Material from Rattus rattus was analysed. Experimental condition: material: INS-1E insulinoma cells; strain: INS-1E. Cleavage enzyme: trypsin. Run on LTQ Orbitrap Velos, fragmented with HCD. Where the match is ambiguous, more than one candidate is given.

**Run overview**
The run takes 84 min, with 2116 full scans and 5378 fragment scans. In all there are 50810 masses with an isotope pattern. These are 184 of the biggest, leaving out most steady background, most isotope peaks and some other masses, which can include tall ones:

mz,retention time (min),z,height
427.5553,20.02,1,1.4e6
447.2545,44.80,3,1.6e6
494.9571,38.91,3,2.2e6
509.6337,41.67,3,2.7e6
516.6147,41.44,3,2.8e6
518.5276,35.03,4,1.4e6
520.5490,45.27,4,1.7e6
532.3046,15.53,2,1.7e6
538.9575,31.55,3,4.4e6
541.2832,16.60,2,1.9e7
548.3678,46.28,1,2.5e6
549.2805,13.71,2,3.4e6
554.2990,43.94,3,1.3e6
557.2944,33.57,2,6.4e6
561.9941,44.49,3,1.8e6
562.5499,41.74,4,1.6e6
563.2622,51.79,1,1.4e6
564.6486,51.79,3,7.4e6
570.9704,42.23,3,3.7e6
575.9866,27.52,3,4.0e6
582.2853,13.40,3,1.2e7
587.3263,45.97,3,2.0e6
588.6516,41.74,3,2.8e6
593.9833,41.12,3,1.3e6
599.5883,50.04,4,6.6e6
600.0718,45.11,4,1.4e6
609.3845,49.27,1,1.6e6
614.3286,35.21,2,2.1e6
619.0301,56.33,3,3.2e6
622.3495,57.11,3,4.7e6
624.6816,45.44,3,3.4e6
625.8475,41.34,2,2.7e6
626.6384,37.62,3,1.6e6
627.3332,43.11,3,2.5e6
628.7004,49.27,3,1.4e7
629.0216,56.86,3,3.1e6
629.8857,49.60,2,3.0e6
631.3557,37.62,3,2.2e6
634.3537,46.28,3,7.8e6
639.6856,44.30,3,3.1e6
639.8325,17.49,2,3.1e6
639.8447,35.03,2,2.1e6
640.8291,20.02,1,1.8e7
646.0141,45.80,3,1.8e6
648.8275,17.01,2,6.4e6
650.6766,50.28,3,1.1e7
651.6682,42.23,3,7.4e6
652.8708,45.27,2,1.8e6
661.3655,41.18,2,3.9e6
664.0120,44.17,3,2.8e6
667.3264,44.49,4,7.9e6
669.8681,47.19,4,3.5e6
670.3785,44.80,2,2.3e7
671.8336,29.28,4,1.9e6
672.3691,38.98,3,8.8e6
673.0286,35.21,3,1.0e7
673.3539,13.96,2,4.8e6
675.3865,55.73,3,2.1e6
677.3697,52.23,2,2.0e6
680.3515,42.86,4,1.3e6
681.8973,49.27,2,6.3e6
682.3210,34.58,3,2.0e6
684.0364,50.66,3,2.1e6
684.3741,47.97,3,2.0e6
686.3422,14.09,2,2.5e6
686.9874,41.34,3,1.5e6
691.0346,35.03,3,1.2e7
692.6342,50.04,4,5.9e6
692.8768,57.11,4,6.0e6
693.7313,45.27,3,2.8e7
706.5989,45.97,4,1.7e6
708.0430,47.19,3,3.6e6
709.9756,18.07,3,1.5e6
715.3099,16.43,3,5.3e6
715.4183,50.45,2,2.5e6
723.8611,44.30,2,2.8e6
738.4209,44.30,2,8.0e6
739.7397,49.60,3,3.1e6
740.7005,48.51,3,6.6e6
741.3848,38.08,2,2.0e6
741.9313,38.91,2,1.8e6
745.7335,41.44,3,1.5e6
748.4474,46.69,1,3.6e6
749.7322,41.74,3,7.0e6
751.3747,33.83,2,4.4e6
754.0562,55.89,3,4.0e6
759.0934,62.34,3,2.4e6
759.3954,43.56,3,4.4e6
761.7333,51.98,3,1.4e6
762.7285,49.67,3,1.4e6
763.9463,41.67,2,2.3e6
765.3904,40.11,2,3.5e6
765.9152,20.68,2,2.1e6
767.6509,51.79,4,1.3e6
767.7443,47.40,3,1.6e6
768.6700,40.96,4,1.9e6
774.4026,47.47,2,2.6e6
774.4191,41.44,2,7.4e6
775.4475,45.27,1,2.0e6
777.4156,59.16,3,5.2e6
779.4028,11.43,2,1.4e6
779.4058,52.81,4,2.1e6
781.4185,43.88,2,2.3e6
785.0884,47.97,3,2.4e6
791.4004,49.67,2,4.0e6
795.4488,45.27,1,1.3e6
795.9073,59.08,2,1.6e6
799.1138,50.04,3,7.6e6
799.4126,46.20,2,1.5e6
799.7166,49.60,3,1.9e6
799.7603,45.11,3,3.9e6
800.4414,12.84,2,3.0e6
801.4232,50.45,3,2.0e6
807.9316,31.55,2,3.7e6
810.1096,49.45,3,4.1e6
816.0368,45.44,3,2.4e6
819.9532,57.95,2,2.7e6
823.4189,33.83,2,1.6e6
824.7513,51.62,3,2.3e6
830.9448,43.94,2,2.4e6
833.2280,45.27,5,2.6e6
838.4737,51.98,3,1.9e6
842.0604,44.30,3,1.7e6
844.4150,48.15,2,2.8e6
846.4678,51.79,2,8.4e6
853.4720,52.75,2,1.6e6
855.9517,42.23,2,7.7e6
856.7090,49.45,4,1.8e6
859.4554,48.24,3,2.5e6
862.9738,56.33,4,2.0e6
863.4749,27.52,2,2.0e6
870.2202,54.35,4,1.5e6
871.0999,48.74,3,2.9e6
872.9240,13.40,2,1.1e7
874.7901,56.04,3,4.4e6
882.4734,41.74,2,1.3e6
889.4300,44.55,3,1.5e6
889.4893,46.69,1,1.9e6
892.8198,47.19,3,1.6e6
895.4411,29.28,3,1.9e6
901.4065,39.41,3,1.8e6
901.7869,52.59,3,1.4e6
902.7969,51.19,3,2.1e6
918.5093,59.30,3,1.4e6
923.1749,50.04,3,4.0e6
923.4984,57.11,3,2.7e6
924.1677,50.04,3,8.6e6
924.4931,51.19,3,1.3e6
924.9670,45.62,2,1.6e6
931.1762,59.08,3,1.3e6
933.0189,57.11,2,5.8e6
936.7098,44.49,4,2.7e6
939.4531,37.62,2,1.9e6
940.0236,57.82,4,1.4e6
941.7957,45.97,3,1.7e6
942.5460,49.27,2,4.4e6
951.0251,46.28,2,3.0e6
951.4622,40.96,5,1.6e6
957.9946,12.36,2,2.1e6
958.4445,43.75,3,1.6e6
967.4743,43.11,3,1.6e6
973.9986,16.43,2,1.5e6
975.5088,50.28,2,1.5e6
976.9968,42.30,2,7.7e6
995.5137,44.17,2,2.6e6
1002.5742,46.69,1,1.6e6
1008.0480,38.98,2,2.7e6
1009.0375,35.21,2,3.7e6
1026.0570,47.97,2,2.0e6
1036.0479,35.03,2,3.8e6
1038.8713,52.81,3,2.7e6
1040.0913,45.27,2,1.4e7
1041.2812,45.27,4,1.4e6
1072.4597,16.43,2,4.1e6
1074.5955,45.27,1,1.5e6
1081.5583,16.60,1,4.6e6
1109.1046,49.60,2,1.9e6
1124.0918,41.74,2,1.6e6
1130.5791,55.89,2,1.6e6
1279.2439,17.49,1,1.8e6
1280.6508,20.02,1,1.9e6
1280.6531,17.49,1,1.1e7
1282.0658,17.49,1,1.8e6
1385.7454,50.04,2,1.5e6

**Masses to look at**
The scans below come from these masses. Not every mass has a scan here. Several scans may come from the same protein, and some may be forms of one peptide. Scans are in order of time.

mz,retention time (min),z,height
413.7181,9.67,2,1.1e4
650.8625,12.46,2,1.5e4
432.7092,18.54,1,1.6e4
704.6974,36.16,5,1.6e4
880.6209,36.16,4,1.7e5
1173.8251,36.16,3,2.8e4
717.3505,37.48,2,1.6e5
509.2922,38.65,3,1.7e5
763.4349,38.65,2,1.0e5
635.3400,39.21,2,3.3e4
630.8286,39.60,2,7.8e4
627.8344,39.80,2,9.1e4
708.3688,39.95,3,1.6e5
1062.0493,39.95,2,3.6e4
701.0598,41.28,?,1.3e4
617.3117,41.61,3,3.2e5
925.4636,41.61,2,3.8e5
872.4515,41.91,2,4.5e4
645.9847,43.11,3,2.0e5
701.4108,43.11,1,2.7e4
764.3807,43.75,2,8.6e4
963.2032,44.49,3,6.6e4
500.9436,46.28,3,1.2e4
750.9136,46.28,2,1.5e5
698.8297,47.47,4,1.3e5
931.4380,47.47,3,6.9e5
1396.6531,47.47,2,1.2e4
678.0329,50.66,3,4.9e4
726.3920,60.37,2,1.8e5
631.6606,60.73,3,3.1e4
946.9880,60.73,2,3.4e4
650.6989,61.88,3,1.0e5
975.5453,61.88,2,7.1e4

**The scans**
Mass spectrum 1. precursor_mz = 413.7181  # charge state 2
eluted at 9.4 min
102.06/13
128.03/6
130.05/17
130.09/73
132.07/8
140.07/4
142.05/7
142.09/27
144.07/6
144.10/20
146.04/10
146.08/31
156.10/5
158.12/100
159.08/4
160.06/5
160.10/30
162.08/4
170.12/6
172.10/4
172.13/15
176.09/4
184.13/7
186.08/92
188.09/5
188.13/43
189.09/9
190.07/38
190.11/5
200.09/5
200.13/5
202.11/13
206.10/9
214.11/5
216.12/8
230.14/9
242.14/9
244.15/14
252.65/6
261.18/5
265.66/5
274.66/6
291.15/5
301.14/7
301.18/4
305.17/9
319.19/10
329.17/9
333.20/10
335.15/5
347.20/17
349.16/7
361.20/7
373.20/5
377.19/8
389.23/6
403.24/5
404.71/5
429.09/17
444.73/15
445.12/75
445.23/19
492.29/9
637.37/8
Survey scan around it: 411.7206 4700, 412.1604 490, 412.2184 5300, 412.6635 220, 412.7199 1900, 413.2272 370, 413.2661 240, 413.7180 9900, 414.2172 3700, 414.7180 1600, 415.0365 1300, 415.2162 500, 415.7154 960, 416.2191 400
Proposed sequence: not identified

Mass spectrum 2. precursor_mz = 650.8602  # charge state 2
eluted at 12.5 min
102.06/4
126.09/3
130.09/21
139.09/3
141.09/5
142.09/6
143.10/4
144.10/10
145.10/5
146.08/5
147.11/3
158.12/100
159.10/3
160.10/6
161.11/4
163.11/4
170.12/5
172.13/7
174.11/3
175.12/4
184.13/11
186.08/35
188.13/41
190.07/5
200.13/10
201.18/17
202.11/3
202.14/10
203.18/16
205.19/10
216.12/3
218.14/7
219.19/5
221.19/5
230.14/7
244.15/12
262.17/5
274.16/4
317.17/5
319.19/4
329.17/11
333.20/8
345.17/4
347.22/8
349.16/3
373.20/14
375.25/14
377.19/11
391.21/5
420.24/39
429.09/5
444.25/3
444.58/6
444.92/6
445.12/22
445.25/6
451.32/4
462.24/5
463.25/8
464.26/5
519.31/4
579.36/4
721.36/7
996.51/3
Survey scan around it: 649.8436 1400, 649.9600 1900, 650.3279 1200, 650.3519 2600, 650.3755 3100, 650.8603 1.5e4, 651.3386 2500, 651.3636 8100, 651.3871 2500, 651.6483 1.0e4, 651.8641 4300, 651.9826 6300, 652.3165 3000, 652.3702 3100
Proposed sequence: unassigned

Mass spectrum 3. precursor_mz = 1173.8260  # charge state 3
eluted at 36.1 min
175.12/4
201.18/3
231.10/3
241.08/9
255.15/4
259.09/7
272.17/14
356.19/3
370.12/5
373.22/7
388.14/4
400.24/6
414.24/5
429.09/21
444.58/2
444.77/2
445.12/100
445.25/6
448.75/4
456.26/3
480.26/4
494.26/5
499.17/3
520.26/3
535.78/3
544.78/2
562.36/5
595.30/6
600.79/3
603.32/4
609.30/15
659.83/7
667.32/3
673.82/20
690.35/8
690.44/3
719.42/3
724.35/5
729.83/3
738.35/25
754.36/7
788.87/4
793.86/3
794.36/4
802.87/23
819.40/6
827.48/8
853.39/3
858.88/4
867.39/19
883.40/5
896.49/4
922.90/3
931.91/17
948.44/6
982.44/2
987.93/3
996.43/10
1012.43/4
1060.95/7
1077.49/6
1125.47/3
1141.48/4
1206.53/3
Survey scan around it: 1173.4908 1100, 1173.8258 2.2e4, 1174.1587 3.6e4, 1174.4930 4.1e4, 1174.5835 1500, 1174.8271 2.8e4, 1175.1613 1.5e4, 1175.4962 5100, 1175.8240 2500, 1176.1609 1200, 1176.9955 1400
Proposed sequence: [iTRAQ8plex]-TRQHC[Carbamidomethyl]TEEEEEEEEEEEEESFM[Oxidation]TPR (almost certain)
From: Protein phosphatase 4, regulatory subunit 2 (Ppp4r2, D4A8H5, Rattus norvegicus)
Fragment ions: 175.12 [y1]; 231.10 [int(TE)]; 241.08 [int(EE-H2O)]; 255.15 [y2-NH3]; 259.09 [int(EE)]; 272.17 [y2]; 356.19 [y3-NH3]; 370.12 [int(EEE-H2O)]; 373.22 [y3]; 388.14 [int(EEE)]; 414.24 [b4²⁺]; 456.26 [y4-CH4SO]; 494.26 [b5²⁺]; 520.26 [y4]; 535.78 [b6-H2O²⁺]; 544.78 [b6²⁺]; 562.36 [b2]; 600.79 [b7-NH3²⁺]; 603.32 [y5-CH4SO]; 609.30 [b7²⁺]; 667.32 [y5]; 673.82 [b8²⁺]; 690.35 [y6-CH4SO]; 729.83 [b9-NH3²⁺]; 738.35 [b9²⁺]; 754.36 [y6]; 793.86 [b10-H2O²⁺]; 794.36 [b10-NH3²⁺]; 802.87 [b10²⁺]; 819.40 [y7-CH4SO]; 827.48 [b4]; 858.88 [b11-NH3²⁺]; 867.39 [b11²⁺]; 883.40 [y7]; 922.90 [b12-H2O²⁺]; 931.91 [b12²⁺]; 948.44 [y8-CH4SO]; 996.43 [b13²⁺]; 1012.43 [y8]; 1060.95 [b14²⁺]; 1077.49 [y9-CH4SO]; 1125.47 [b15²⁺]; 1141.48 [y9]; 1206.53 [y10-CH4SO]

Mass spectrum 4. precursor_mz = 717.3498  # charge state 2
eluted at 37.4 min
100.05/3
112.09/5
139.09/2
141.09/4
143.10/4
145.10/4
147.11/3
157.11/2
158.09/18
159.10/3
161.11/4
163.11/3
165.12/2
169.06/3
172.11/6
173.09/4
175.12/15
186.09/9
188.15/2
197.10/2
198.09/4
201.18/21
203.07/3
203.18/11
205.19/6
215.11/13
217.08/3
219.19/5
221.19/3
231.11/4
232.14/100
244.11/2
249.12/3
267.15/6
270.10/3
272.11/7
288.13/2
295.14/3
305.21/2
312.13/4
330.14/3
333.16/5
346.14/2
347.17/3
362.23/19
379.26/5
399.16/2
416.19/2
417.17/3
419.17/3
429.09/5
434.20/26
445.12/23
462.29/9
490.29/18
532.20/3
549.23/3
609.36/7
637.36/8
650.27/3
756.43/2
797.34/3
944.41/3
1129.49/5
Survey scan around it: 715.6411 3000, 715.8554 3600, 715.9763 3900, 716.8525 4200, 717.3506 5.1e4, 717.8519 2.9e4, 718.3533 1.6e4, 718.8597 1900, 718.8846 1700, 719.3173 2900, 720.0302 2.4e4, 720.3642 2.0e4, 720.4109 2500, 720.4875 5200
Proposed sequence: [iTRAQ8plex]-GQFFTDSN[Deamidated]GR (almost certain)
From: Alpha-mannosidase (Man2b1, F7FG85, Rattus norvegicus)
Fragment ions: 112.09 [immonium R-NH3]; 157.11 [y1-H2O]; 158.09 [y1-NH3]; 175.12 [y1]; 203.07 [int(DS)]; 215.11 [y2-NH3]; 217.08 [int(TD)]; 231.11 [int(FT-H2O)]; 232.14 [y2]; 249.12 [int(FT)]; 267.15 [int(FF-CO)]; 295.14 [int(FF)]; 305.21 [cleaved tag]; 330.14 [y3-NH3]; 347.17 [y3]; 362.23 [b1]; 416.19 [y4-H2O]; 417.17 [y4-NH3]; 434.20 [y4]; 462.29 [a2]; 490.29 [b2]; 532.20 [y5-NH3]; 549.23 [y5]; 609.36 [a3]; 637.36 [b3]; 650.27 [y6]; 797.34 [y7]; 944.41 [y8]

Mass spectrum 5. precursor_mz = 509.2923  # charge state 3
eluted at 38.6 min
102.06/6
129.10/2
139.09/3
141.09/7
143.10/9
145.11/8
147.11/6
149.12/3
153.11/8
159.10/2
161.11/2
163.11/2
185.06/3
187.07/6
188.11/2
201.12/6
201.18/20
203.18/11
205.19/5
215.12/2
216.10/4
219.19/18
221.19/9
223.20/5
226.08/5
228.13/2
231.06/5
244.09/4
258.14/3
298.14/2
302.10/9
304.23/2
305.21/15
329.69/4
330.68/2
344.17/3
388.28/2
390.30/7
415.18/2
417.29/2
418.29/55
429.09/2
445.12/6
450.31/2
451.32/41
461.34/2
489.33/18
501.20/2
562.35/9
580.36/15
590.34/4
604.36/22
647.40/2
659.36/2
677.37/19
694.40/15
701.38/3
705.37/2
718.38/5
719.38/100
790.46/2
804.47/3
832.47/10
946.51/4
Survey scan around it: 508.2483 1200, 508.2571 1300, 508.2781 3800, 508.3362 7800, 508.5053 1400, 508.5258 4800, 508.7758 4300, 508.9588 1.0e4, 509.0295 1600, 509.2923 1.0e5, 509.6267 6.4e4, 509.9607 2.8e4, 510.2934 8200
Proposed sequence: [iTRAQ8plex]-LADDLNEK[iTRAQ8plex] (almost certain)
From: Myocardin related transcription factor B (Mrtfb, A0A8I6GJE3, Rattus norvegicus)
Fragment ions: 102.06 [immonium E]; 187.07 [int(AD)]; 216.10 [int(NE-CO)]; 226.08 [int(NE-H2O)]; 228.13 [int(LN)]; 231.06 [int(DD)]; 244.09 [int(NE)]; 302.10 [int(ADD)]; 305.21 [cleaved tag]; 390.30 [a1]; 415.18 [int(ADDL)]; 418.29 [b1]; 451.32 [y1]; 461.34 [a2]; 489.33 [b2]; 562.35 [y2-H2O]; 580.36 [y2]; 604.36 [b3]; 677.37 [y3-NH3]; 694.40 [y3]; 701.38 [b4-H2O]; 719.38 [b4]; 790.46 [y4-NH3]; 804.47 [a5]; 832.47 [b5]; 946.51 [b6]

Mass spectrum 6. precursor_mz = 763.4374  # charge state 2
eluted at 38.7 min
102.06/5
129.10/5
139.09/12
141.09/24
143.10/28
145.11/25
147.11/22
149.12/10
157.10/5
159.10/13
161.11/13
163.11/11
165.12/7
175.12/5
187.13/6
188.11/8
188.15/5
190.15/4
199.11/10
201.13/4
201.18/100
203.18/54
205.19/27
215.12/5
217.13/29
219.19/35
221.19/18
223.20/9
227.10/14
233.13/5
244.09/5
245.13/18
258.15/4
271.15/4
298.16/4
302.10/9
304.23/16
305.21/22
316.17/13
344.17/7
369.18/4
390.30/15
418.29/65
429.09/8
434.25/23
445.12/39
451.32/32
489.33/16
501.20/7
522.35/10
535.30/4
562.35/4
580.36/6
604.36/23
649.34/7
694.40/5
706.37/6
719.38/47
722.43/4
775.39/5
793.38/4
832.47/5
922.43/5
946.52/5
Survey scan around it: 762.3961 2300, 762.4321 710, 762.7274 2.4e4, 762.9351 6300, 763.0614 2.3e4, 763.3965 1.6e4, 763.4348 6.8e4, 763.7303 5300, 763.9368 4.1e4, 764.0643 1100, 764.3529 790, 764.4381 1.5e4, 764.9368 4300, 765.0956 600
Same neutral mass as scan 5, in a different charge state and at about the same time. Recurring here: that scan's b2, b3, b4, b5, b6, y1, y2 and y3.
Proposed sequence: [iTRAQ8plex]-LADDLNEK[iTRAQ8plex] (almost certain)
From: Myocardin related transcription factor B (Mrtfb, A0A8I6GJE3, Rattus norvegicus)
Fragment ions: 102.06 [immonium E]; 302.10 [int(ADD)]; 305.21 [cleaved tag]; 390.30 [a1]; 418.29 [b1]; 451.32 [y1]; 489.33 [b2]; 562.35 [y2-H2O]; 580.36 [y2]; 604.36 [b3]; 694.40 [y3]; 719.38 [b4]; 832.47 [b5]; 946.52 [b6]

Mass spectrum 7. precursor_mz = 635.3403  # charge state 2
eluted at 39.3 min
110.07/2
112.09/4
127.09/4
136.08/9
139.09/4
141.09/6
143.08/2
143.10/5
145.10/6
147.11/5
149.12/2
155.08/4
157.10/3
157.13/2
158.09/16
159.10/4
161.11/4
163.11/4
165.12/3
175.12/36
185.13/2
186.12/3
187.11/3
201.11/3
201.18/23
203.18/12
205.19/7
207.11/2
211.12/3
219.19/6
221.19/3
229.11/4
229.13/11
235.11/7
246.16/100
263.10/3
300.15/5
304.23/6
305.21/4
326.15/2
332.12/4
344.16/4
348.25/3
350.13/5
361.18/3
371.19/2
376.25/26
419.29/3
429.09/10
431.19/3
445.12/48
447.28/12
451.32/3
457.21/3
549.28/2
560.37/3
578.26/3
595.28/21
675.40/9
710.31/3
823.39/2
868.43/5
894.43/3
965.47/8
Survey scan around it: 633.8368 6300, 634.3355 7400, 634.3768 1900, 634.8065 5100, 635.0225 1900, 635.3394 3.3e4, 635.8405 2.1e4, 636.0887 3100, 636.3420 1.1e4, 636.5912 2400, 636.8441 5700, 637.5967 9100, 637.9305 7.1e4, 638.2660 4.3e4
Proposed sequence: [iTRAQ8plex]-AALDFSDAR (almost certain)
From: Ryanodine receptor 2 (Ryr2, B0LPN4, Rattus norvegicus)
Fragment ions: 112.09 [immonium R-NH3]; 157.13 [int(AL-CO)]; 158.09 [y1-NH3]; 175.12 [y1]; 185.13 [int(AL)]; 207.11 [int(FS-CO)]; 229.13 [y2-NH3]; 235.11 [int(FS)]; 246.16 [y2]; 263.10 [int(DF)]; 300.15 [int(ALD)]; 305.21 [cleaved tag]; 332.12 [int(DFS-H2O)]; 344.16 [y3-NH3]; 348.25 [a1]; 350.13 [int(DFS)]; 361.18 [y3]; 376.25 [b1]; 419.29 [a2]; 431.19 [y4-NH3]; 447.28 [b2]; 560.37 [b3]; 578.26 [y5-NH3]; 595.28 [y5]; 675.40 [b4]; 710.31 [y6]; 823.39 [y7]; 894.43 [y8]

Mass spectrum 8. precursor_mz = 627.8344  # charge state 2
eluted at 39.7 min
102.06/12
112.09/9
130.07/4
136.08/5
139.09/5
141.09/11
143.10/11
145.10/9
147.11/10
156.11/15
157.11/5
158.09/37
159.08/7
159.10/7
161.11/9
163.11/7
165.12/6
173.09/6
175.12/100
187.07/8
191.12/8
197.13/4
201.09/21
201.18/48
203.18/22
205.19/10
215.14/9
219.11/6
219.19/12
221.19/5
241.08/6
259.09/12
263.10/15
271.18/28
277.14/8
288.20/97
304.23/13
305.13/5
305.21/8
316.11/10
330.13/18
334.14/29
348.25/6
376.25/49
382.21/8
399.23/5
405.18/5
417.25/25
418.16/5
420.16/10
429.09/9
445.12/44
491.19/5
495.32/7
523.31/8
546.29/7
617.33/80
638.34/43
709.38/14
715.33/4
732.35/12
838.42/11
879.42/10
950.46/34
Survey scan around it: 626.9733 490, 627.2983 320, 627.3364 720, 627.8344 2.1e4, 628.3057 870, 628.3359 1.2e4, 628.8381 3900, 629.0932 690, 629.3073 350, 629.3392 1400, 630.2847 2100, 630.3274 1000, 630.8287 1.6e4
Proposed sequence: [iTRAQ8plex]-AFDAEELR (almost certain)
From: Beta-1,4 N-acetylgalactosaminyltransferase 1 (B4galnt1, Q10468, Rattus norvegicus)
Fragment ions: 102.06 [immonium E]; 112.09 [immonium R-NH3]; 157.11 [y1-H2O]; 158.09 [y1-NH3]; 159.08 [int(DA-CO)]; 173.09 [int(AE-CO)]; 175.12 [y1]; 187.07 [int(DA)]; 201.09 [int(AE)]; 241.08 [int(EE-H2O)]; 259.09 [int(EE)]; 263.10 [int(FD)]; 271.18 [y2-NH3]; 288.20 [y2]; 305.21 [cleaved tag]; 316.11 [int(DAE)]; 330.13 [int(AEE)]; 334.14 [int(FDA)]; 348.25 [a1]; 376.25 [b1]; 399.23 [y3-H2O]; 417.25 [y3]; 495.32 [a2]; 523.31 [b2]; 546.29 [y4]; 617.33 [y5]; 638.34 [b3]; 709.38 [b4]; 715.33 [y6-NH3]; 732.35 [y6]; 838.42 [b5]; 879.42 [y7]

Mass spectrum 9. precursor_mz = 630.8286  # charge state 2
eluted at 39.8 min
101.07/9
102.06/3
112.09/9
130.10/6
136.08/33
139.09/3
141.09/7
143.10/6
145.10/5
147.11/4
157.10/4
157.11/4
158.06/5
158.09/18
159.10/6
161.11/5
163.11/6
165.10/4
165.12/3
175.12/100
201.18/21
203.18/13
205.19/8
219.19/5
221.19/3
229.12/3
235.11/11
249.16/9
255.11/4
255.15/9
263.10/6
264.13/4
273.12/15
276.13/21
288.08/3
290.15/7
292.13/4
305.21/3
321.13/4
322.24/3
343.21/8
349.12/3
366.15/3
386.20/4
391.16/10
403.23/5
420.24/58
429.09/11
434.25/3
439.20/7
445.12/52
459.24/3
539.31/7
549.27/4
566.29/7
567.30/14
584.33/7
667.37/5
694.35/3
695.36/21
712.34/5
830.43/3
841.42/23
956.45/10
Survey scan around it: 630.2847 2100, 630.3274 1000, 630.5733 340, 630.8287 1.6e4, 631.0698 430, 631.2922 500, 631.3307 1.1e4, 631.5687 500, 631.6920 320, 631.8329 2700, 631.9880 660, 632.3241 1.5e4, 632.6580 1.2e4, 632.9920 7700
Proposed sequence: [iTRAQ8plex]-DFQYIDR (almost certain)
From: Epsin-2 (Epn2, Q9Z1Z3, Rattus norvegicus) (or a close relative)
Fragment ions: 101.07 [immonium Q]; 112.09 [immonium R-NH3]; 136.08 [immonium Y]; 157.11 [y1-H2O]; 158.09 [y1-NH3]; 175.12 [y1]; 229.12 [int(ID)]; 264.13 [int(QY-CO)]; 273.12 [y2-NH3]; 276.13 [int(FQ)]; 290.15 [y2]; 292.13 [int(QY)]; 305.21 [cleaved tag]; 386.20 [y3-NH3]; 403.23 [y3]; 420.24 [b1]; 439.20 [int(FQY)]; 539.31 [a2]; 549.27 [y4-NH3]; 566.29 [y4]; 567.30 [b2]; 667.37 [a3]; 694.35 [y5]; 695.36 [b3]; 841.42 [y6]

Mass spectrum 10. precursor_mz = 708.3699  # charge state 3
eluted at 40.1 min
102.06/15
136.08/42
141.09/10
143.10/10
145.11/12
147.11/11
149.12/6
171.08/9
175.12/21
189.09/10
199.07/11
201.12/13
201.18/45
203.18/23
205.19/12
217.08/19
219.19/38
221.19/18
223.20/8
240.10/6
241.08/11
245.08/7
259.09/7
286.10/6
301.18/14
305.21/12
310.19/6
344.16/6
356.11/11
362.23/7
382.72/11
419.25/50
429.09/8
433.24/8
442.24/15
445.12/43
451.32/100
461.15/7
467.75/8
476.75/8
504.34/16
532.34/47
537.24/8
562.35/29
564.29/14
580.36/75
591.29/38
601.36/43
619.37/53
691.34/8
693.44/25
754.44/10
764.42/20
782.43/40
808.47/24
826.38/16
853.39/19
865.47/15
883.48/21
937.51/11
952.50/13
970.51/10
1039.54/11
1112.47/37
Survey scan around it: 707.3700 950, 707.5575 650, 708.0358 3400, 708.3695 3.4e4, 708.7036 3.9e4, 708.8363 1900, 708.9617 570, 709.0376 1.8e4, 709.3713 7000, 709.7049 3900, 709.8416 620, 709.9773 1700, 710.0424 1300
Proposed sequence: [iTRAQ8plex]-NLSYTSSEEDLEK[iTRAQ8plex] (almost certain)
From: RNA binding motif protein 19 (Rbm19, A0ABK0LLW4, Rattus norvegicus)
Fragment ions: 102.06 [immonium E]; 136.08 [immonium Y]; 171.08 [int(TS-H2O)]; 189.09 [int(TS)]; 199.07 [int(SE-H2O)]; 201.12 [int(LS)]; 217.08 [int(SE)]; 241.08 [int(EE-H2O)]; 245.08 [int(ED)]; 259.09 [int(EE)]; 305.21 [cleaved tag]; 419.25 [b1]; 451.32 [y1]; 461.15 [int(SEED)]; 504.34 [a2]; 532.34 [b2]; 562.35 [y2-H2O]; 580.36 [y2]; 601.36 [b3-H2O]; 619.37 [b3]; 693.44 [y3]; 754.44 [a4]; 764.42 [b4-H2O]; 782.43 [b4]; 808.47 [y4]; 865.47 [b5-H2O]; 883.48 [b5]; 937.51 [y5]; 952.50 [b6-H2O]; 970.51 [b6]; 1039.54 [b7-H2O]

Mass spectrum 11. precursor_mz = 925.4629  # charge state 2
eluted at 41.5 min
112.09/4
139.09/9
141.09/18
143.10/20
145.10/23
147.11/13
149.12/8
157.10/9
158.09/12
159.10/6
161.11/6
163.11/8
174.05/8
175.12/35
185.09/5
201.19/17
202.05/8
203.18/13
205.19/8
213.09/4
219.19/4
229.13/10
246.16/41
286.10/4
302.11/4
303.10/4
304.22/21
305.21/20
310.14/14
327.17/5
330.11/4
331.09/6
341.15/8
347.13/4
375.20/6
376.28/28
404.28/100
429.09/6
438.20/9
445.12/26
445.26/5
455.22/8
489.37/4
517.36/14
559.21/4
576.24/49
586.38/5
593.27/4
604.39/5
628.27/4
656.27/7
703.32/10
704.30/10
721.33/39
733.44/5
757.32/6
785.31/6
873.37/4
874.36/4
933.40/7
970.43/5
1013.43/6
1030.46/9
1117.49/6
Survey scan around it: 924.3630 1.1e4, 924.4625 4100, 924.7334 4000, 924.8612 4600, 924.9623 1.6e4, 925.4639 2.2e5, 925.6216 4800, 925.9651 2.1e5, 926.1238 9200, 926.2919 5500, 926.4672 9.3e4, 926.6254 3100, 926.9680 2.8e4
Proposed sequence: [iTRAQ8plex]-VISESPPDQW[Dioxidation]EAR (highly likely)
From: Stalled ribosome sensor GCN1 (Gcn1, F1LRI5, Rattus norvegicus)
Fragment ions: 112.09 [immonium R-NH3]; 157.10 [int(SP-CO)]; 158.09 [y1-NH3]; 175.12 [y1]; 185.09 [int(SP)]; 213.09 [int(PD)]; 229.13 [y2-NH3]; 246.16 [y2]; 305.21 [cleaved tag]; 310.14 [int(PPD)]; 341.15 [int(PDQ)]; 347.13 [int(QW[Dioxidation])]; 375.20 [y3]; 376.28 [a1]; 404.28 [b1]; 438.20 [int(PPDQ)]; 489.37 [a2]; 517.36 [b2]; 559.21 [int(PDQW[Dioxidation])]; 576.24 [y4-NH3]; 586.38 [b3-H2O]; 593.27 [y4]; 604.39 [b3]; 656.27 [int(PPDQW[Dioxidation])]; 703.32 [y5-H2O]; 704.30 [y5-NH3]; 721.33 [y5]; 733.44 [b4]; 785.31 [int(PPDQW[Dioxidation]E)]; 933.40 [y7]; 1013.43 [y8-NH3]; 1030.46 [y8]; 1117.49 [y9]

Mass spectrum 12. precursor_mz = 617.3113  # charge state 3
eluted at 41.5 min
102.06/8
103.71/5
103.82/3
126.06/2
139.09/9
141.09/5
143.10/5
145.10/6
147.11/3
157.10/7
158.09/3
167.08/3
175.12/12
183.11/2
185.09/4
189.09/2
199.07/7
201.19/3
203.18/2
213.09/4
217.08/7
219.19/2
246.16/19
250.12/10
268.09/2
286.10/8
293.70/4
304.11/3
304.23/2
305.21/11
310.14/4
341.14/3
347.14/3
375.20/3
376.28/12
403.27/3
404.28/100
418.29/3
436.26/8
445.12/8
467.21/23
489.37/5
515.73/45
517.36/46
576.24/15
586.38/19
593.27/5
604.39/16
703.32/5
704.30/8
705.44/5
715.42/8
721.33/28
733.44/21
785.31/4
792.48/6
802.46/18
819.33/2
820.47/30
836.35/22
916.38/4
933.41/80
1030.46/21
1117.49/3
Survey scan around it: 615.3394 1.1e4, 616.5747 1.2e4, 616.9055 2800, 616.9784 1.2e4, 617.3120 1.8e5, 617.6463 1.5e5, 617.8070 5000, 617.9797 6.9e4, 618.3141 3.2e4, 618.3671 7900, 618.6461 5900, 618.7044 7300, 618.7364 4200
Same neutral mass as scan 11, at another charge and at about the same time. Shared peaks include scan 11's y1, y2, y3, y4, y5, y7, y8 and y9.
Proposed sequence: [iTRAQ8plex]-VISESPPDQW[Dioxidation]EAR (highly likely)
From: Stalled ribosome sensor GCN1 (Gcn1, F1LRI5, Rattus norvegicus)
Fragment ions: 102.06 [immonium E]; 157.10 [int(SP-CO)]; 158.09 [y1-NH3]; 167.08 [int(SP-H2O)]; 175.12 [y1]; 185.09 [int(SP)]; 189.09 [int(SE-CO)]; 199.07 [int(SE-H2O)]; 213.09 [int(PD)]; 217.08 [int(SE)]; 246.16 [y2]; 286.10 [int(SES-H2O)]; 304.11 [int(SES)]; 305.21 [cleaved tag]; 310.14 [int(PPD)]; 341.14 [int(PDQ)]; 347.14 [int(QW[Dioxidation])]; 375.20 [y3]; 376.28 [a1]; 404.28 [b1]; 467.21 [y7²⁺]; 489.37 [a2]; 515.73 [y8²⁺]; 517.36 [b2]; 576.24 [y4-NH3]; 586.38 [b3-H2O]; 593.27 [y4]; 604.39 [b3]; 703.32 [y5-H2O]; 704.30 [y5-NH3]; 705.44 [a4]; 715.42 [b4-H2O]; 721.33 [y5]; 733.44 [b4]; 785.31 [int(PPDQW[Dioxidation]E)]; 792.48 [a5]; 802.46 [b5-H2O]; 819.33 [y6-NH3]; 820.47 [b5]; 836.35 [y6]; 916.38 [y7-NH3]; 933.41 [y7]; 1030.46 [y8]; 1117.49 [y9]

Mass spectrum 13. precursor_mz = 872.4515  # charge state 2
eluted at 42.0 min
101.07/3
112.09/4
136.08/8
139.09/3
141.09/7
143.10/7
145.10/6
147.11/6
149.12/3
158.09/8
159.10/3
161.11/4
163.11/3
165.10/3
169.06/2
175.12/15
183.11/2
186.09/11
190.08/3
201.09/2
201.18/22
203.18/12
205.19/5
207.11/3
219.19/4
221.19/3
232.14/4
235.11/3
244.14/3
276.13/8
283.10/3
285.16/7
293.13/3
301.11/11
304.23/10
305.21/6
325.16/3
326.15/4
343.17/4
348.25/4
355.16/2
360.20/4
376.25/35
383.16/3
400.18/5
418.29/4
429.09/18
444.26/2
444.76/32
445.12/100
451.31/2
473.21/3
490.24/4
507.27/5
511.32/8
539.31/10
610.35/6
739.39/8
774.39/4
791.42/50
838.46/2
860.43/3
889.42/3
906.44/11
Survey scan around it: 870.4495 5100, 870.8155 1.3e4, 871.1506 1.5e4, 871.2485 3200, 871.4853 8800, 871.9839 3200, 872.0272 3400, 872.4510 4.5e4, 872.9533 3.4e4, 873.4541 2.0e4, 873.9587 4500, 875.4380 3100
Proposed sequence: [iTRAQ8plex]-AYAEVDGQVFQGR (almost certain)
From: RNA binding motif protein 19 (Rbm19, A0ABK0LLW4, Rattus norvegicus)
Fragment ions: 101.07 [immonium Q]; 112.09 [immonium R-NH3]; 136.08 [immonium Y]; 158.09 [y1-NH3]; 175.12 [y1]; 232.14 [y2]; 285.16 [int(GQV)]; 301.11 [int(DGQ)]; 305.21 [cleaved tag]; 343.17 [y3-NH3]; 348.25 [a1]; 360.20 [y3]; 376.25 [b1]; 400.18 [int(VDGQ)]; 490.24 [y4-NH3]; 507.27 [y4]; 511.32 [a2]; 539.31 [b2]; 610.35 [b3]; 739.39 [b4]; 774.39 [y7-NH3]; 791.42 [y7]; 838.46 [b5]; 889.42 [y8-NH3]; 906.44 [y8]

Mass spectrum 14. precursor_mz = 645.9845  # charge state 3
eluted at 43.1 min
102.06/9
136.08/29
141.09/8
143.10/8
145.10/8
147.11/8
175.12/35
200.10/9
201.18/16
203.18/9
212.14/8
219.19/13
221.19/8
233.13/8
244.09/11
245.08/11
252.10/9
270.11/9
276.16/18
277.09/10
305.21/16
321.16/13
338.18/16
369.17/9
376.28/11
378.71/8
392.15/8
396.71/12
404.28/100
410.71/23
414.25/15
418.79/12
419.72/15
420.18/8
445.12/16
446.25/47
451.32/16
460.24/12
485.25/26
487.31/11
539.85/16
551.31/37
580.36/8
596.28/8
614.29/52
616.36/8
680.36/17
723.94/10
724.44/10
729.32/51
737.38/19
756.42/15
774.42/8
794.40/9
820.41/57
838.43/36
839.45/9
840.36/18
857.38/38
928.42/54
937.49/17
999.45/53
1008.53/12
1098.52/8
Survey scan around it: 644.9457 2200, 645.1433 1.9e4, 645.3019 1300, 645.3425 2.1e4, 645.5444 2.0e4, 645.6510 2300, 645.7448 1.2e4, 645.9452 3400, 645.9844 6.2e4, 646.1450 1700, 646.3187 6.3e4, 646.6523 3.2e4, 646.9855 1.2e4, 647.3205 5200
Proposed sequence: [iTRAQ8plex]-VM[Oxidation]EGTVAAQDEFYR (almost certain)
From: Tyrosine-protein kinase CSK (Csk, P32577, Rattus norvegicus)
Fragment ions: 102.06 [immonium E]; 136.08 [immonium Y]; 175.12 [y1]; 200.10 [int(AQ)]; 244.09 [int(QD)]; 245.08 [int(DE)]; 277.09 [int(M[Oxidation]E)]; 305.21 [cleaved tag]; 321.16 [y2-NH3]; 338.18 [y2]; 376.28 [a1]; 392.15 [int(DEF)]; 404.28 [b1]; 420.18 [y6-H2O²⁺]; 485.25 [y3]; 487.31 [b2-CH4SO]; 551.31 [b2]; 596.28 [y4-H2O]; 614.29 [y4]; 616.36 [b3-CH4SO]; 680.36 [b3]; 729.32 [y5]; 737.38 [b4]; 774.42 [b5-CH4SO]; 820.41 [b5-H2O]; 838.43 [b5]; 840.36 [y6-NH3]; 857.38 [y6]; 928.42 [y7]; 937.49 [b6]; 999.45 [y8]; 1008.53 [b7]; 1098.52 [y9]

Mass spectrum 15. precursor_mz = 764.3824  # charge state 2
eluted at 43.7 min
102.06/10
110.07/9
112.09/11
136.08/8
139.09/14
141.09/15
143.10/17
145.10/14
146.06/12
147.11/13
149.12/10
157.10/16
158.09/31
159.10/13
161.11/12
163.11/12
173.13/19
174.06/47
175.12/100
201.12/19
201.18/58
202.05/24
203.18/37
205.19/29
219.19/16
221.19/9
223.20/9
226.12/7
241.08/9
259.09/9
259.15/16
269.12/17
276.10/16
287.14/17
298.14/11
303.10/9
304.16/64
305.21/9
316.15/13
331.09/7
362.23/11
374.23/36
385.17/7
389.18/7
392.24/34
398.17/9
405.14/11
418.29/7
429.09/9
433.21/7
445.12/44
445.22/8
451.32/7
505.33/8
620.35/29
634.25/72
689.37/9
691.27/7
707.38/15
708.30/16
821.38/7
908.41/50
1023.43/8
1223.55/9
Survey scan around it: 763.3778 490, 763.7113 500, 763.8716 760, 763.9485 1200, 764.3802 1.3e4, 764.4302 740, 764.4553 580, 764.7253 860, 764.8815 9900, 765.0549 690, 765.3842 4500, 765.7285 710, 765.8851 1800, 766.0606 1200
Proposed sequence: [iTRAQ8plex]-SLDSLGW[Dioxidation]EER (highly likely)
From: 4'-phosphopantetheine phosphatase (Pank4, Q923S8, Rattus norvegicus)
Fragment ions: 102.06 [immonium E]; 112.09 [immonium R-NH3]; 158.09 [y1-NH3]; 175.12 [y1]; 287.14 [y2-NH3]; 298.14 [int(LDS-H2O)]; 304.16 [y2]; 305.21 [cleaved tag]; 316.15 [int(LDS)]; 389.18 [int(LGW[Dioxidation])]; 392.24 [b1]; 405.14 [int(GW[Dioxidation]E)]; 433.21 [y3]; 505.33 [b2]; 620.35 [b3]; 634.25 [y4-NH3]; 689.37 [b4-H2O]; 691.27 [y5-NH3]; 707.38 [b4]; 708.30 [y5]; 821.38 [y6]; 908.41 [y7]; 1023.43 [y8]

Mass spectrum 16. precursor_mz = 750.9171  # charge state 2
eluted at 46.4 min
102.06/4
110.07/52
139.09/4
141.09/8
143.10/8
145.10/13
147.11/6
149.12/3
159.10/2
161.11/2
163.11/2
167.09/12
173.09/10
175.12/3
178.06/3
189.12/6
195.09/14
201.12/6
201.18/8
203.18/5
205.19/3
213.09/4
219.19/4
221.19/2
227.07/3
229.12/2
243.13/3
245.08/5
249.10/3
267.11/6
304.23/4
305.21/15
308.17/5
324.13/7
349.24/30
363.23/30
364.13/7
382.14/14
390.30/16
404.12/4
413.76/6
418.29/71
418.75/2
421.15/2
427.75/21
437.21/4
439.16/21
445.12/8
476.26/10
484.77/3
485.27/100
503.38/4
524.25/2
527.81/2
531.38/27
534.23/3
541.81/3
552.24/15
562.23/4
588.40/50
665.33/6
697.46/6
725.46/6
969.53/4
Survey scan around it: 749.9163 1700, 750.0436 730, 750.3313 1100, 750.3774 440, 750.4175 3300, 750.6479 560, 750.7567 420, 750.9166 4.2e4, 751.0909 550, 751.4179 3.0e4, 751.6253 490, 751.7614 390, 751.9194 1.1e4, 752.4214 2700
Proposed sequence: [iTRAQ8plex]-IIGHEDLETAV (highly likely)
From: Diacylglycerol kinase iota (Dgki, F1MAB7, Rattus norvegicus)
Fragment ions: 102.06 [immonium E]; 110.07 [immonium H]; 145.10 [int(TA-CO)]; 167.09 [int(GH-CO)]; 173.09 [int(TA)]; 189.12 [y2]; 195.09 [int(GH)]; 201.12 [int(DL-CO)]; 227.07 [int(ED-H2O)]; 229.12 [int(DL)]; 243.13 [int(LE)]; 245.08 [int(ED)]; 249.10 [int(HE-H2O)]; 267.11 [int(HE)]; 305.21 [cleaved tag]; 308.17 [int(IGH)]; 324.13 [int(GHE)]; 364.13 [int(HED-H2O)]; 382.14 [int(HED)]; 390.30 [a1]; 418.29 [b1]; 418.75 [b5-H2O²⁺]; 427.75 [b5²⁺]; 437.21 [int(IGHE)]; 439.16 [int(GHED)]; 476.26 [b6-H2O²⁺]; 485.27 [b6²⁺]; 503.38 [a2]; 531.38 [b2]; 541.81 [b7²⁺]; 588.40 [b3]; 697.46 [a4]; 725.46 [b4]; 969.53 [b6]

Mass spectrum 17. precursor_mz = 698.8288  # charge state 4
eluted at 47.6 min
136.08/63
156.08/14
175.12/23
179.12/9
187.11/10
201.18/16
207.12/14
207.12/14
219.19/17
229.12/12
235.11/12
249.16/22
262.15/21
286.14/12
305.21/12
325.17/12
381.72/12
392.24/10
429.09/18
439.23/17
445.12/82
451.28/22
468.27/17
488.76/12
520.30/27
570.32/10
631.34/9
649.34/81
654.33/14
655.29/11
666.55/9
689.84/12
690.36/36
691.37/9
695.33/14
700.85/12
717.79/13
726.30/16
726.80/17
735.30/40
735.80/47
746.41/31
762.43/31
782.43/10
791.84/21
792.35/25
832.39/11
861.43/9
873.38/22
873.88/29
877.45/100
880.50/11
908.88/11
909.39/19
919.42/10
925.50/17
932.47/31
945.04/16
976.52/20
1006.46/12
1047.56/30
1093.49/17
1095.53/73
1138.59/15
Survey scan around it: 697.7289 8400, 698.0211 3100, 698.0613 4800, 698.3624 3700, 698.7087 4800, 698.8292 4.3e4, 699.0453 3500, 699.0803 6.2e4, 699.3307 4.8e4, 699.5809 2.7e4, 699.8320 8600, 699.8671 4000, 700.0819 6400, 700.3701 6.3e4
Proposed sequence: [iTRAQ8plex]-SQEIDVAYIC[Carbamidomethyl]SESSSHEDYIR (almost certain)
From: Biliverdin reductase A (Blvra, P46844, Rattus norvegicus)
Fragment ions: 136.08 [immonium Y]; 175.12 [y1]; 207.12 [int(AY-CO)]; 229.12 [int(ID)]; 235.11 [int(AY)]; 286.14 [int(DVA)]; 305.21 [cleaved tag]; 392.24 [b1]; 520.30 [b2]; 631.34 [b3-H2O]; 649.34 [b3]; 655.29 [y11²⁺]; 695.33 [y5]; 726.30 [y12-H2O²⁺]; 726.80 [y12-NH3²⁺]; 735.30 [y12²⁺]; 735.80 [y12²⁺ 13C]; 762.43 [b4]; 791.84 [y13²⁺]; 792.35 [y13²⁺ 13C]; 832.39 [y6]; 873.38 [y14²⁺]; 873.88 [y14²⁺ 13C]; 877.45 [b5]; 908.88 [y15²⁺]; 909.39 [y15²⁺ 13C]; 919.42 [y7]; 976.52 [b6]; 1006.46 [y8]; 1047.56 [b7]; 1093.49 [y9]

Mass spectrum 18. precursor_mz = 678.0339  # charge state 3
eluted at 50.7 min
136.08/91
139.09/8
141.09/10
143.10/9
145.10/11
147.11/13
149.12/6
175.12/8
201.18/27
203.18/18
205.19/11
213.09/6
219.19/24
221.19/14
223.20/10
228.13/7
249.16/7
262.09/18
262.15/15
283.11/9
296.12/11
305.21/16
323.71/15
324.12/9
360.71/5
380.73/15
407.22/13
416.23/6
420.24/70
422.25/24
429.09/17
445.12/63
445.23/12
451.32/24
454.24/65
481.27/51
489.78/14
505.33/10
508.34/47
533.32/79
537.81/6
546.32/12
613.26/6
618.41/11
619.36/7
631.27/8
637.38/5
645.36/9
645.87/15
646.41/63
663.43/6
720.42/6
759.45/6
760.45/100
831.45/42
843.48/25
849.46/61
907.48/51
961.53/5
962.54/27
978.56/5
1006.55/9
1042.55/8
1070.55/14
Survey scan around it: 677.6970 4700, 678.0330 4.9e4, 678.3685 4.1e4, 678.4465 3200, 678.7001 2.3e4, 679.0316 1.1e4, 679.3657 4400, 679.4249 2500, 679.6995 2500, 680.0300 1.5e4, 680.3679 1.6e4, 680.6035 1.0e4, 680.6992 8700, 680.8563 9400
Proposed sequence: [iTRAQ8plex]-DLLNM[Oxidation]YIET[Dehydrated]EGK[iTRAQ8plex] (more likely than not)
From: Heat shock protein 105 kDa (Hsph1, Q66HA8, Rattus norvegicus), if the peptide is right
Fragment ions: 136.08 [immonium Y]; 213.09 [int(ET[Dehydrated])]; 228.13 [int(LN)]; 262.09 [int(NM[Oxidation])]; 305.21 [cleaved tag]; 360.71 [y4²⁺]; 416.23 [y5-H2O²⁺]; 420.24 [b1]; 451.32 [y1]; 505.33 [a2]; 508.34 [y2]; 533.32 [b2]; 618.41 [a3]; 619.36 [y3-H2O]; 637.38 [y3]; 646.41 [b3]; 720.42 [y4]; 760.45 [b4]; 831.45 [y5-H2O]; 843.48 [b5-CH4SO]; 849.46 [y5]; 907.48 [b5]; 962.54 [y6]; 1006.55 [b6-CH4SO]; 1042.55 [a6]; 1070.55 [b6]

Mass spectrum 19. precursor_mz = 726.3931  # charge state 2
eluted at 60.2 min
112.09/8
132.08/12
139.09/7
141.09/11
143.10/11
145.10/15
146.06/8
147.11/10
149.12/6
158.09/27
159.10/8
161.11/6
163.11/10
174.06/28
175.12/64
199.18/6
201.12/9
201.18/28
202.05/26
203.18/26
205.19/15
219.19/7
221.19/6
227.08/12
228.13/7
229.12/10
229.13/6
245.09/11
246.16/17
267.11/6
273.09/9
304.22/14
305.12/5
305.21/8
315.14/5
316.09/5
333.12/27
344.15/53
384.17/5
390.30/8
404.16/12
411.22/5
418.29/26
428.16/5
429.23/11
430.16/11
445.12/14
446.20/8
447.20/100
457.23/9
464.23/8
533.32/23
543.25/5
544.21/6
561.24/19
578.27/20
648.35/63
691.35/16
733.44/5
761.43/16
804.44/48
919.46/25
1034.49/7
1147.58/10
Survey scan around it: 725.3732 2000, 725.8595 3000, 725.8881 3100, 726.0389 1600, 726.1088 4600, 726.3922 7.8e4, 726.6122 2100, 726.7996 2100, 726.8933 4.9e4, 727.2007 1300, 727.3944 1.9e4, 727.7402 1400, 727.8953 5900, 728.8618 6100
Proposed sequence: [iTRAQ8plex]-LDSLVSGWDR (highly likely)
Fragment ions: 112.09 [immonium R-NH3]; 158.09 [y1-NH3]; 175.12 [y1]; 305.21 [cleaved tag]; 390.30 [a1]; 418.29 [b1]; 533.32 [b2]; 733.44 [b4]; 919.46 [y8]; 1034.49 [y9]

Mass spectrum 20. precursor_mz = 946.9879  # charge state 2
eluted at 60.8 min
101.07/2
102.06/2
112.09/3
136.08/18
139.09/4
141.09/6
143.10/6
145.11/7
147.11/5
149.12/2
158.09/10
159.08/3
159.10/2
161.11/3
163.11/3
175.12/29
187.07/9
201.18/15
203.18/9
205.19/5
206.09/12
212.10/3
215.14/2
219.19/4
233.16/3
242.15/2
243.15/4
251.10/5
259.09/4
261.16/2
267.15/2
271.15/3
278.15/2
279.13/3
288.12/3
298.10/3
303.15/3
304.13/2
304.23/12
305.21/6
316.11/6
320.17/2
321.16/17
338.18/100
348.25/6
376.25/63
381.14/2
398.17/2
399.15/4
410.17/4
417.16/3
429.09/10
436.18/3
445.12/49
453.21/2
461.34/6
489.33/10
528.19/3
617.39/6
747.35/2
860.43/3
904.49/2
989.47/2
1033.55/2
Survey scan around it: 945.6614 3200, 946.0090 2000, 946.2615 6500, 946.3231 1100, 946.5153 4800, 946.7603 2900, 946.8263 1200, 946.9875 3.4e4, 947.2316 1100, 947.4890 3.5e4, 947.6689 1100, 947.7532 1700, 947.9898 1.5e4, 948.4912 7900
Proposed sequence: [iTRAQ8plex]-AIQTGEELFFDYR (almost certain)
From: Histone-lysine N-methyltransferase EZH2 (Ezh2, A0A8I6AHI4, Rattus norvegicus)
Fragment ions: 101.07 [immonium Q]; 102.06 [immonium E]; 112.09 [immonium R-NH3]; 136.08 [immonium Y]; 158.09 [y1-NH3]; 159.08 [int(TG)]; 175.12 [y1]; 187.07 [int(GE)]; 233.16 [int(LF-CO)]; 242.15 [int(IQ)]; 259.09 [int(EE)]; 261.16 [int(LF)]; 288.12 [int(TGE)]; 298.10 [int(GEE-H2O)]; 305.21 [cleaved tag]; 316.11 [int(GEE)]; 320.17 [y2-H2O]; 321.16 [y2-NH3]; 338.18 [y2]; 348.25 [a1]; 376.25 [b1]; 410.17 [int(FFD)]; 417.16 [int(TGEE)]; 436.18 [y3-NH3]; 453.21 [y3]; 461.34 [a2]; 489.33 [b2]; 617.39 [b3]; 747.35 [y5]; 860.43 [y6]; 904.49 [b6]; 989.47 [y7]; 1033.55 [b7]

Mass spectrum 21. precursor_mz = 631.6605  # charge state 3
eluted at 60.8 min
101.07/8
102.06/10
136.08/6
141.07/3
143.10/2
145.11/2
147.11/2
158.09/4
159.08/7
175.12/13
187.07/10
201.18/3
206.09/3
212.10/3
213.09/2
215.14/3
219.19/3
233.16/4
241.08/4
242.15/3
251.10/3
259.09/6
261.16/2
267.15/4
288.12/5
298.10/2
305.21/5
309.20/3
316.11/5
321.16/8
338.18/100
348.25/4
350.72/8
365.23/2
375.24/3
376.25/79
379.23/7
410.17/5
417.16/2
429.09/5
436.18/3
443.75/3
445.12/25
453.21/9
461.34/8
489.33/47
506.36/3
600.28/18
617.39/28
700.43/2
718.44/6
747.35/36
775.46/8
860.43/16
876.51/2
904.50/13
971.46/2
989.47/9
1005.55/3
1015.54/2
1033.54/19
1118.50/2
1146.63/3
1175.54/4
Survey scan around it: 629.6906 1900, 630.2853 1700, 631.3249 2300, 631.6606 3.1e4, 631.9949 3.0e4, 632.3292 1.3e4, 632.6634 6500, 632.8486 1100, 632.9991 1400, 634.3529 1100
Same neutral mass as scan 20, in a different charge state and at about the same time. The peaks in common include scan 20's b6, b7, y1, y2, y3, y5, y6 and y7.
Proposed sequence: [iTRAQ8plex]-AIQTGEELFFDYR (almost certain)
From: Histone-lysine N-methyltransferase EZH2 (Ezh2, A0A8I6AHI4, Rattus norvegicus)
Fragment ions: 101.07 [immonium Q]; 102.06 [immonium E]; 136.08 [immonium Y]; 141.07 [int(TG-H2O)]; 158.09 [y1-NH3]; 159.08 [int(TG)]; 175.12 [y1]; 187.07 [int(GE)]; 233.16 [int(LF-CO)]; 241.08 [int(EE-H2O)]; 242.15 [int(IQ)]; 259.09 [int(EE)]; 261.16 [int(LF)]; 288.12 [int(TGE)]; 298.10 [int(GEE-H2O)]; 305.21 [cleaved tag]; 316.11 [int(GEE)]; 321.16 [y2-NH3]; 338.18 [y2]; 348.25 [a1]; 376.25 [b1]; 410.17 [int(FFD)]; 417.16 [int(TGEE)]; 436.18 [y3-NH3]; 453.21 [y3]; 461.34 [a2]; 489.33 [b2]; 600.28 [y4]; 617.39 [b3]; 700.43 [b4-H2O]; 718.44 [b4]; 747.35 [y5]; 775.46 [b5]; 860.43 [y6]; 876.51 [a6]; 904.50 [b6]; 971.46 [y7-H2O]; 989.47 [y7]; 1005.55 [a7]; 1015.54 [b7-H2O]; 1033.54 [b7]; 1118.50 [y8]; 1146.63 [b8]; 1175.54 [y9]

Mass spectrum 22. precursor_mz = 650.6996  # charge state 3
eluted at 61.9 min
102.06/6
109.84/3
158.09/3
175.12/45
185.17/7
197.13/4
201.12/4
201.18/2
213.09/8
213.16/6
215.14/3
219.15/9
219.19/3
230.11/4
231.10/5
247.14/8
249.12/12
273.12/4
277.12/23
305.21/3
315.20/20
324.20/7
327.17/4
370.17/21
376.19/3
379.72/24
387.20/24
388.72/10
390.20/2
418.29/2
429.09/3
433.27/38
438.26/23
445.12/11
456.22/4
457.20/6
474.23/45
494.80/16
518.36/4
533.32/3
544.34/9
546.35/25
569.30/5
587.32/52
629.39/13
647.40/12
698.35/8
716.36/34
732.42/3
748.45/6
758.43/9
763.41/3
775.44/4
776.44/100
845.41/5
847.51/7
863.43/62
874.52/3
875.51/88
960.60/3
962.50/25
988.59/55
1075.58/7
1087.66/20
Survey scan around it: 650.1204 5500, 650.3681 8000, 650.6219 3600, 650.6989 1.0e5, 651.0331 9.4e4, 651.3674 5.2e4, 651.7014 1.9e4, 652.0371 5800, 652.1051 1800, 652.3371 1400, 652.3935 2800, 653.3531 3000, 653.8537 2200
Proposed sequence: [iTRAQ8plex]-QLTEVLVFELSPDR (almost certain)
From: Exocyst complex component 8 (Exoc8, O54924, Rattus norvegicus)
Fragment ions: 102.06 [immonium E]; 158.09 [y1-NH3]; 175.12 [y1]; 185.17 [int(VL-CO)]; 197.13 [int(LT-H2O)]; 201.12 [int(LS)]; 213.09 [int(PD)]; 213.16 [int(VL)]; 215.14 [int(LT)]; 219.15 [int(VF-CO)]; 231.10 [int(TE)]; 247.14 [int(VF)]; 249.12 [int(FE-CO)]; 273.12 [y2-NH3]; 277.12 [int(FE)]; 305.21 [cleaved tag]; 370.17 [y3-NH3]; 376.19 [int(VFE)]; 387.20 [y3]; 390.20 [int(FEL)]; 433.27 [b1]; 456.22 [y4-H2O]; 457.20 [y4-NH3]; 474.23 [y4]; 518.36 [a2]; 546.35 [b2]; 569.30 [y5-H2O]; 587.32 [y5]; 629.39 [b3-H2O]; 647.40 [b3]; 698.35 [y6-H2O]; 716.36 [y6]; 748.45 [a4]; 758.43 [b4-H2O]; 776.44 [b4]; 845.41 [y7-H2O]; 847.51 [a5]; 863.43 [y7]; 875.51 [b5]; 960.60 [a6]; 962.50 [y8]; 988.59 [b6]; 1075.58 [y9]; 1087.66 [b7]

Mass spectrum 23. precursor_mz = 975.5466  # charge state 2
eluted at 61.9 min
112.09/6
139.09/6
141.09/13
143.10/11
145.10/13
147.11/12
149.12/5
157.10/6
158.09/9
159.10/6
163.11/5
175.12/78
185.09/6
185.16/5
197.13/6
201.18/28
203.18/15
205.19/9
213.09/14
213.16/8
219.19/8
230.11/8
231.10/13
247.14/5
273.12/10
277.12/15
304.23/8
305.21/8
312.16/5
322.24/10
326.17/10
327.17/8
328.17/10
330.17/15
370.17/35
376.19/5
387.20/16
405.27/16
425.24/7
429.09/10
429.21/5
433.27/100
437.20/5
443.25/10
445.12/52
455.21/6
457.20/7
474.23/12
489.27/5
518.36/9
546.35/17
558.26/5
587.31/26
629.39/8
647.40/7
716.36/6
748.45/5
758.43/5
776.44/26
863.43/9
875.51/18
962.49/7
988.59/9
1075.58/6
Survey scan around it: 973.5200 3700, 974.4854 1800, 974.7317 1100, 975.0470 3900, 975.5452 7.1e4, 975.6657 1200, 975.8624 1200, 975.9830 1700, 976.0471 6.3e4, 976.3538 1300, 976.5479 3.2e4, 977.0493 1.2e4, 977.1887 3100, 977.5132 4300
The same neutral mass as scan 22, at another charge and at about the same time. Recurring here: that scan's y1, y3, y4, y5, y6, y7, y8 and y9.
Proposed sequence: [iTRAQ8plex]-QLTEVLVFELSPDR (almost certain)
From: Exocyst complex component 8 (Exoc8, O54924, Rattus norvegicus)
Fragment ions: 112.09 [immonium R-NH3]; 157.10 [int(SP-CO)]; 158.09 [y1-NH3]; 175.12 [y1]; 185.09 [int(SP)]; 185.16 [int(VL-CO)]; 213.09 [int(PD)]; 213.16 [int(VL)]; 231.10 [int(TE)]; 247.14 [int(VF)]; 273.12 [y2-NH3]; 277.12 [int(FE)]; 305.21 [cleaved tag]; 312.16 [int(TEV-H2O)]; 330.17 [int(TEV)]; 370.17 [y3-NH3]; 376.19 [int(VFE)]; 387.20 [y3]; 405.27 [a1]; 433.27 [b1]; 443.25 [int(LTEV)]; 457.20 [y4-NH3]; 474.23 [y4]; 489.27 [int(LVFE)]; 518.36 [a2]; 546.35 [b2]; 587.31 [y5]; 629.39 [b3-H2O]; 647.40 [b3]; 716.36 [y6]; 748.45 [a4]; 758.43 [b4-H2O]; 776.44 [b4]; 863.43 [y7]; 875.51 [b5]; 962.49 [y8]; 988.59 [b6]; 1075.58 [y9]

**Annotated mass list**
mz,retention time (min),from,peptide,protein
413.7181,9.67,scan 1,no label,-
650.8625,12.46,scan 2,no label,-
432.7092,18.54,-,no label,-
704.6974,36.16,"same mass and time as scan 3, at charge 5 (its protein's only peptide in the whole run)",[iTRAQ8plex]-TRQHC[Carbamidomethyl]TEEEEEEEEEEEEESFM[Oxidation]TPR,Ppp4r2 (rests on one peptide)
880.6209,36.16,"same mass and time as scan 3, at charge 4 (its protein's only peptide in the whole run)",[iTRAQ8plex]-TRQHC[Carbamidomethyl]TEEEEEEEEEEEEESFM[Oxidation]TPR,Ppp4r2 (rests on one peptide)
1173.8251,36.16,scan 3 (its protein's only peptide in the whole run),[iTRAQ8plex]-TRQHC[Carbamidomethyl]TEEEEEEEEEEEEESFM[Oxidation]TPR,Ppp4r2 (rests on one peptide)
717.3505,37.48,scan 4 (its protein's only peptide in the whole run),[iTRAQ8plex]-GQFFTDSN[Deamidated]GR,Man2b1 (rests on one peptide)
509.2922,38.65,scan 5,[iTRAQ8plex]-LADDLNEK[iTRAQ8plex],Mrtfb
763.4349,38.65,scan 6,[iTRAQ8plex]-LADDLNEK[iTRAQ8plex],Mrtfb
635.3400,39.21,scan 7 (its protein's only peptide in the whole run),[iTRAQ8plex]-AALDFSDAR,Ryr2 (rests on one peptide)
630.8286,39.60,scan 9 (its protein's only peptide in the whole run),[iTRAQ8plex]-DFQYIDR,Epn2 (or a close relative) (rests on one peptide)
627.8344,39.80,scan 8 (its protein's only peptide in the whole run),[iTRAQ8plex]-AFDAEELR,B4galnt1 (rests on one peptide)
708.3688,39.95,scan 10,[iTRAQ8plex]-NLSYTSSEEDLEK[iTRAQ8plex],Rbm19
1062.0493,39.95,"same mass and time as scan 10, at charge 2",[iTRAQ8plex]-NLSYTSSEEDLEK[iTRAQ8plex],Rbm19
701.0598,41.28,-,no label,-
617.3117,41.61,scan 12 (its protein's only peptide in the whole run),[iTRAQ8plex]-VISESPPDQW[Dioxidation]EAR,Gcn1 (rests on one peptide)
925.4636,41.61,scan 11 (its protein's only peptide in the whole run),[iTRAQ8plex]-VISESPPDQW[Dioxidation]EAR,Gcn1 (rests on one peptide)
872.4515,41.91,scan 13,[iTRAQ8plex]-AYAEVDGQVFQGR,Rbm19
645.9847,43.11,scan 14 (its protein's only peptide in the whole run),[iTRAQ8plex]-VM[Oxidation]EGTVAAQDEFYR,Csk (rests on one peptide)
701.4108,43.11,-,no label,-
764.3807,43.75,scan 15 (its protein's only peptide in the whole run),[iTRAQ8plex]-SLDSLGW[Dioxidation]EER,Pank4 (rests on one peptide)
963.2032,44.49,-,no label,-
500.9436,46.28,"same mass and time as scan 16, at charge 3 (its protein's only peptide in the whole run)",[iTRAQ8plex]-IIGHEDLETAV,Dgki (rests on one peptide)
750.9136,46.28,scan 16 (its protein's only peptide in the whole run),[iTRAQ8plex]-IIGHEDLETAV,Dgki (rests on one peptide)
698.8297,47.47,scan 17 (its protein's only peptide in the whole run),[iTRAQ8plex]-SQEIDVAYIC[Carbamidomethyl]SESSSHEDYIR,Blvra (rests on one peptide)
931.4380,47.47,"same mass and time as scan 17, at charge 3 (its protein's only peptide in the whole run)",[iTRAQ8plex]-SQEIDVAYIC[Carbamidomethyl]SESSSHEDYIR,Blvra (rests on one peptide)
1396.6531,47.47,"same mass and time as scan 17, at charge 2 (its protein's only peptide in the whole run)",[iTRAQ8plex]-SQEIDVAYIC[Carbamidomethyl]SESSSHEDYIR,Blvra (rests on one peptide)
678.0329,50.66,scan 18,[iTRAQ8plex]-DLLNM[Oxidation]YIET[Dehydrated]EGK[iTRAQ8plex] (uncertain),"Hsph1, if the peptide is right"
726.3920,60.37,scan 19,[iTRAQ8plex]-LDSLVSGWDR,-
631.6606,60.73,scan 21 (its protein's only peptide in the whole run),[iTRAQ8plex]-AIQTGEELFFDYR,Ezh2 (rests on one peptide)
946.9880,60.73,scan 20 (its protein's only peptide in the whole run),[iTRAQ8plex]-AIQTGEELFFDYR,Ezh2 (rests on one peptide)
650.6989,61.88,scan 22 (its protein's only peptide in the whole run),[iTRAQ8plex]-QLTEVLVFELSPDR,Exoc8 (rests on one peptide)
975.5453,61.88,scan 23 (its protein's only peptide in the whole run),[iTRAQ8plex]-QLTEVLVFELSPDR,Exoc8 (rests on one peptide)

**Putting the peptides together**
- Scans 10 and 13: 2 peptides of RNA binding motif protein 19 (Rbm19, A0ABK0LLW4, Rattus norvegicus). These scans cover residues 462-474 and 513-525 of its 1009 residues.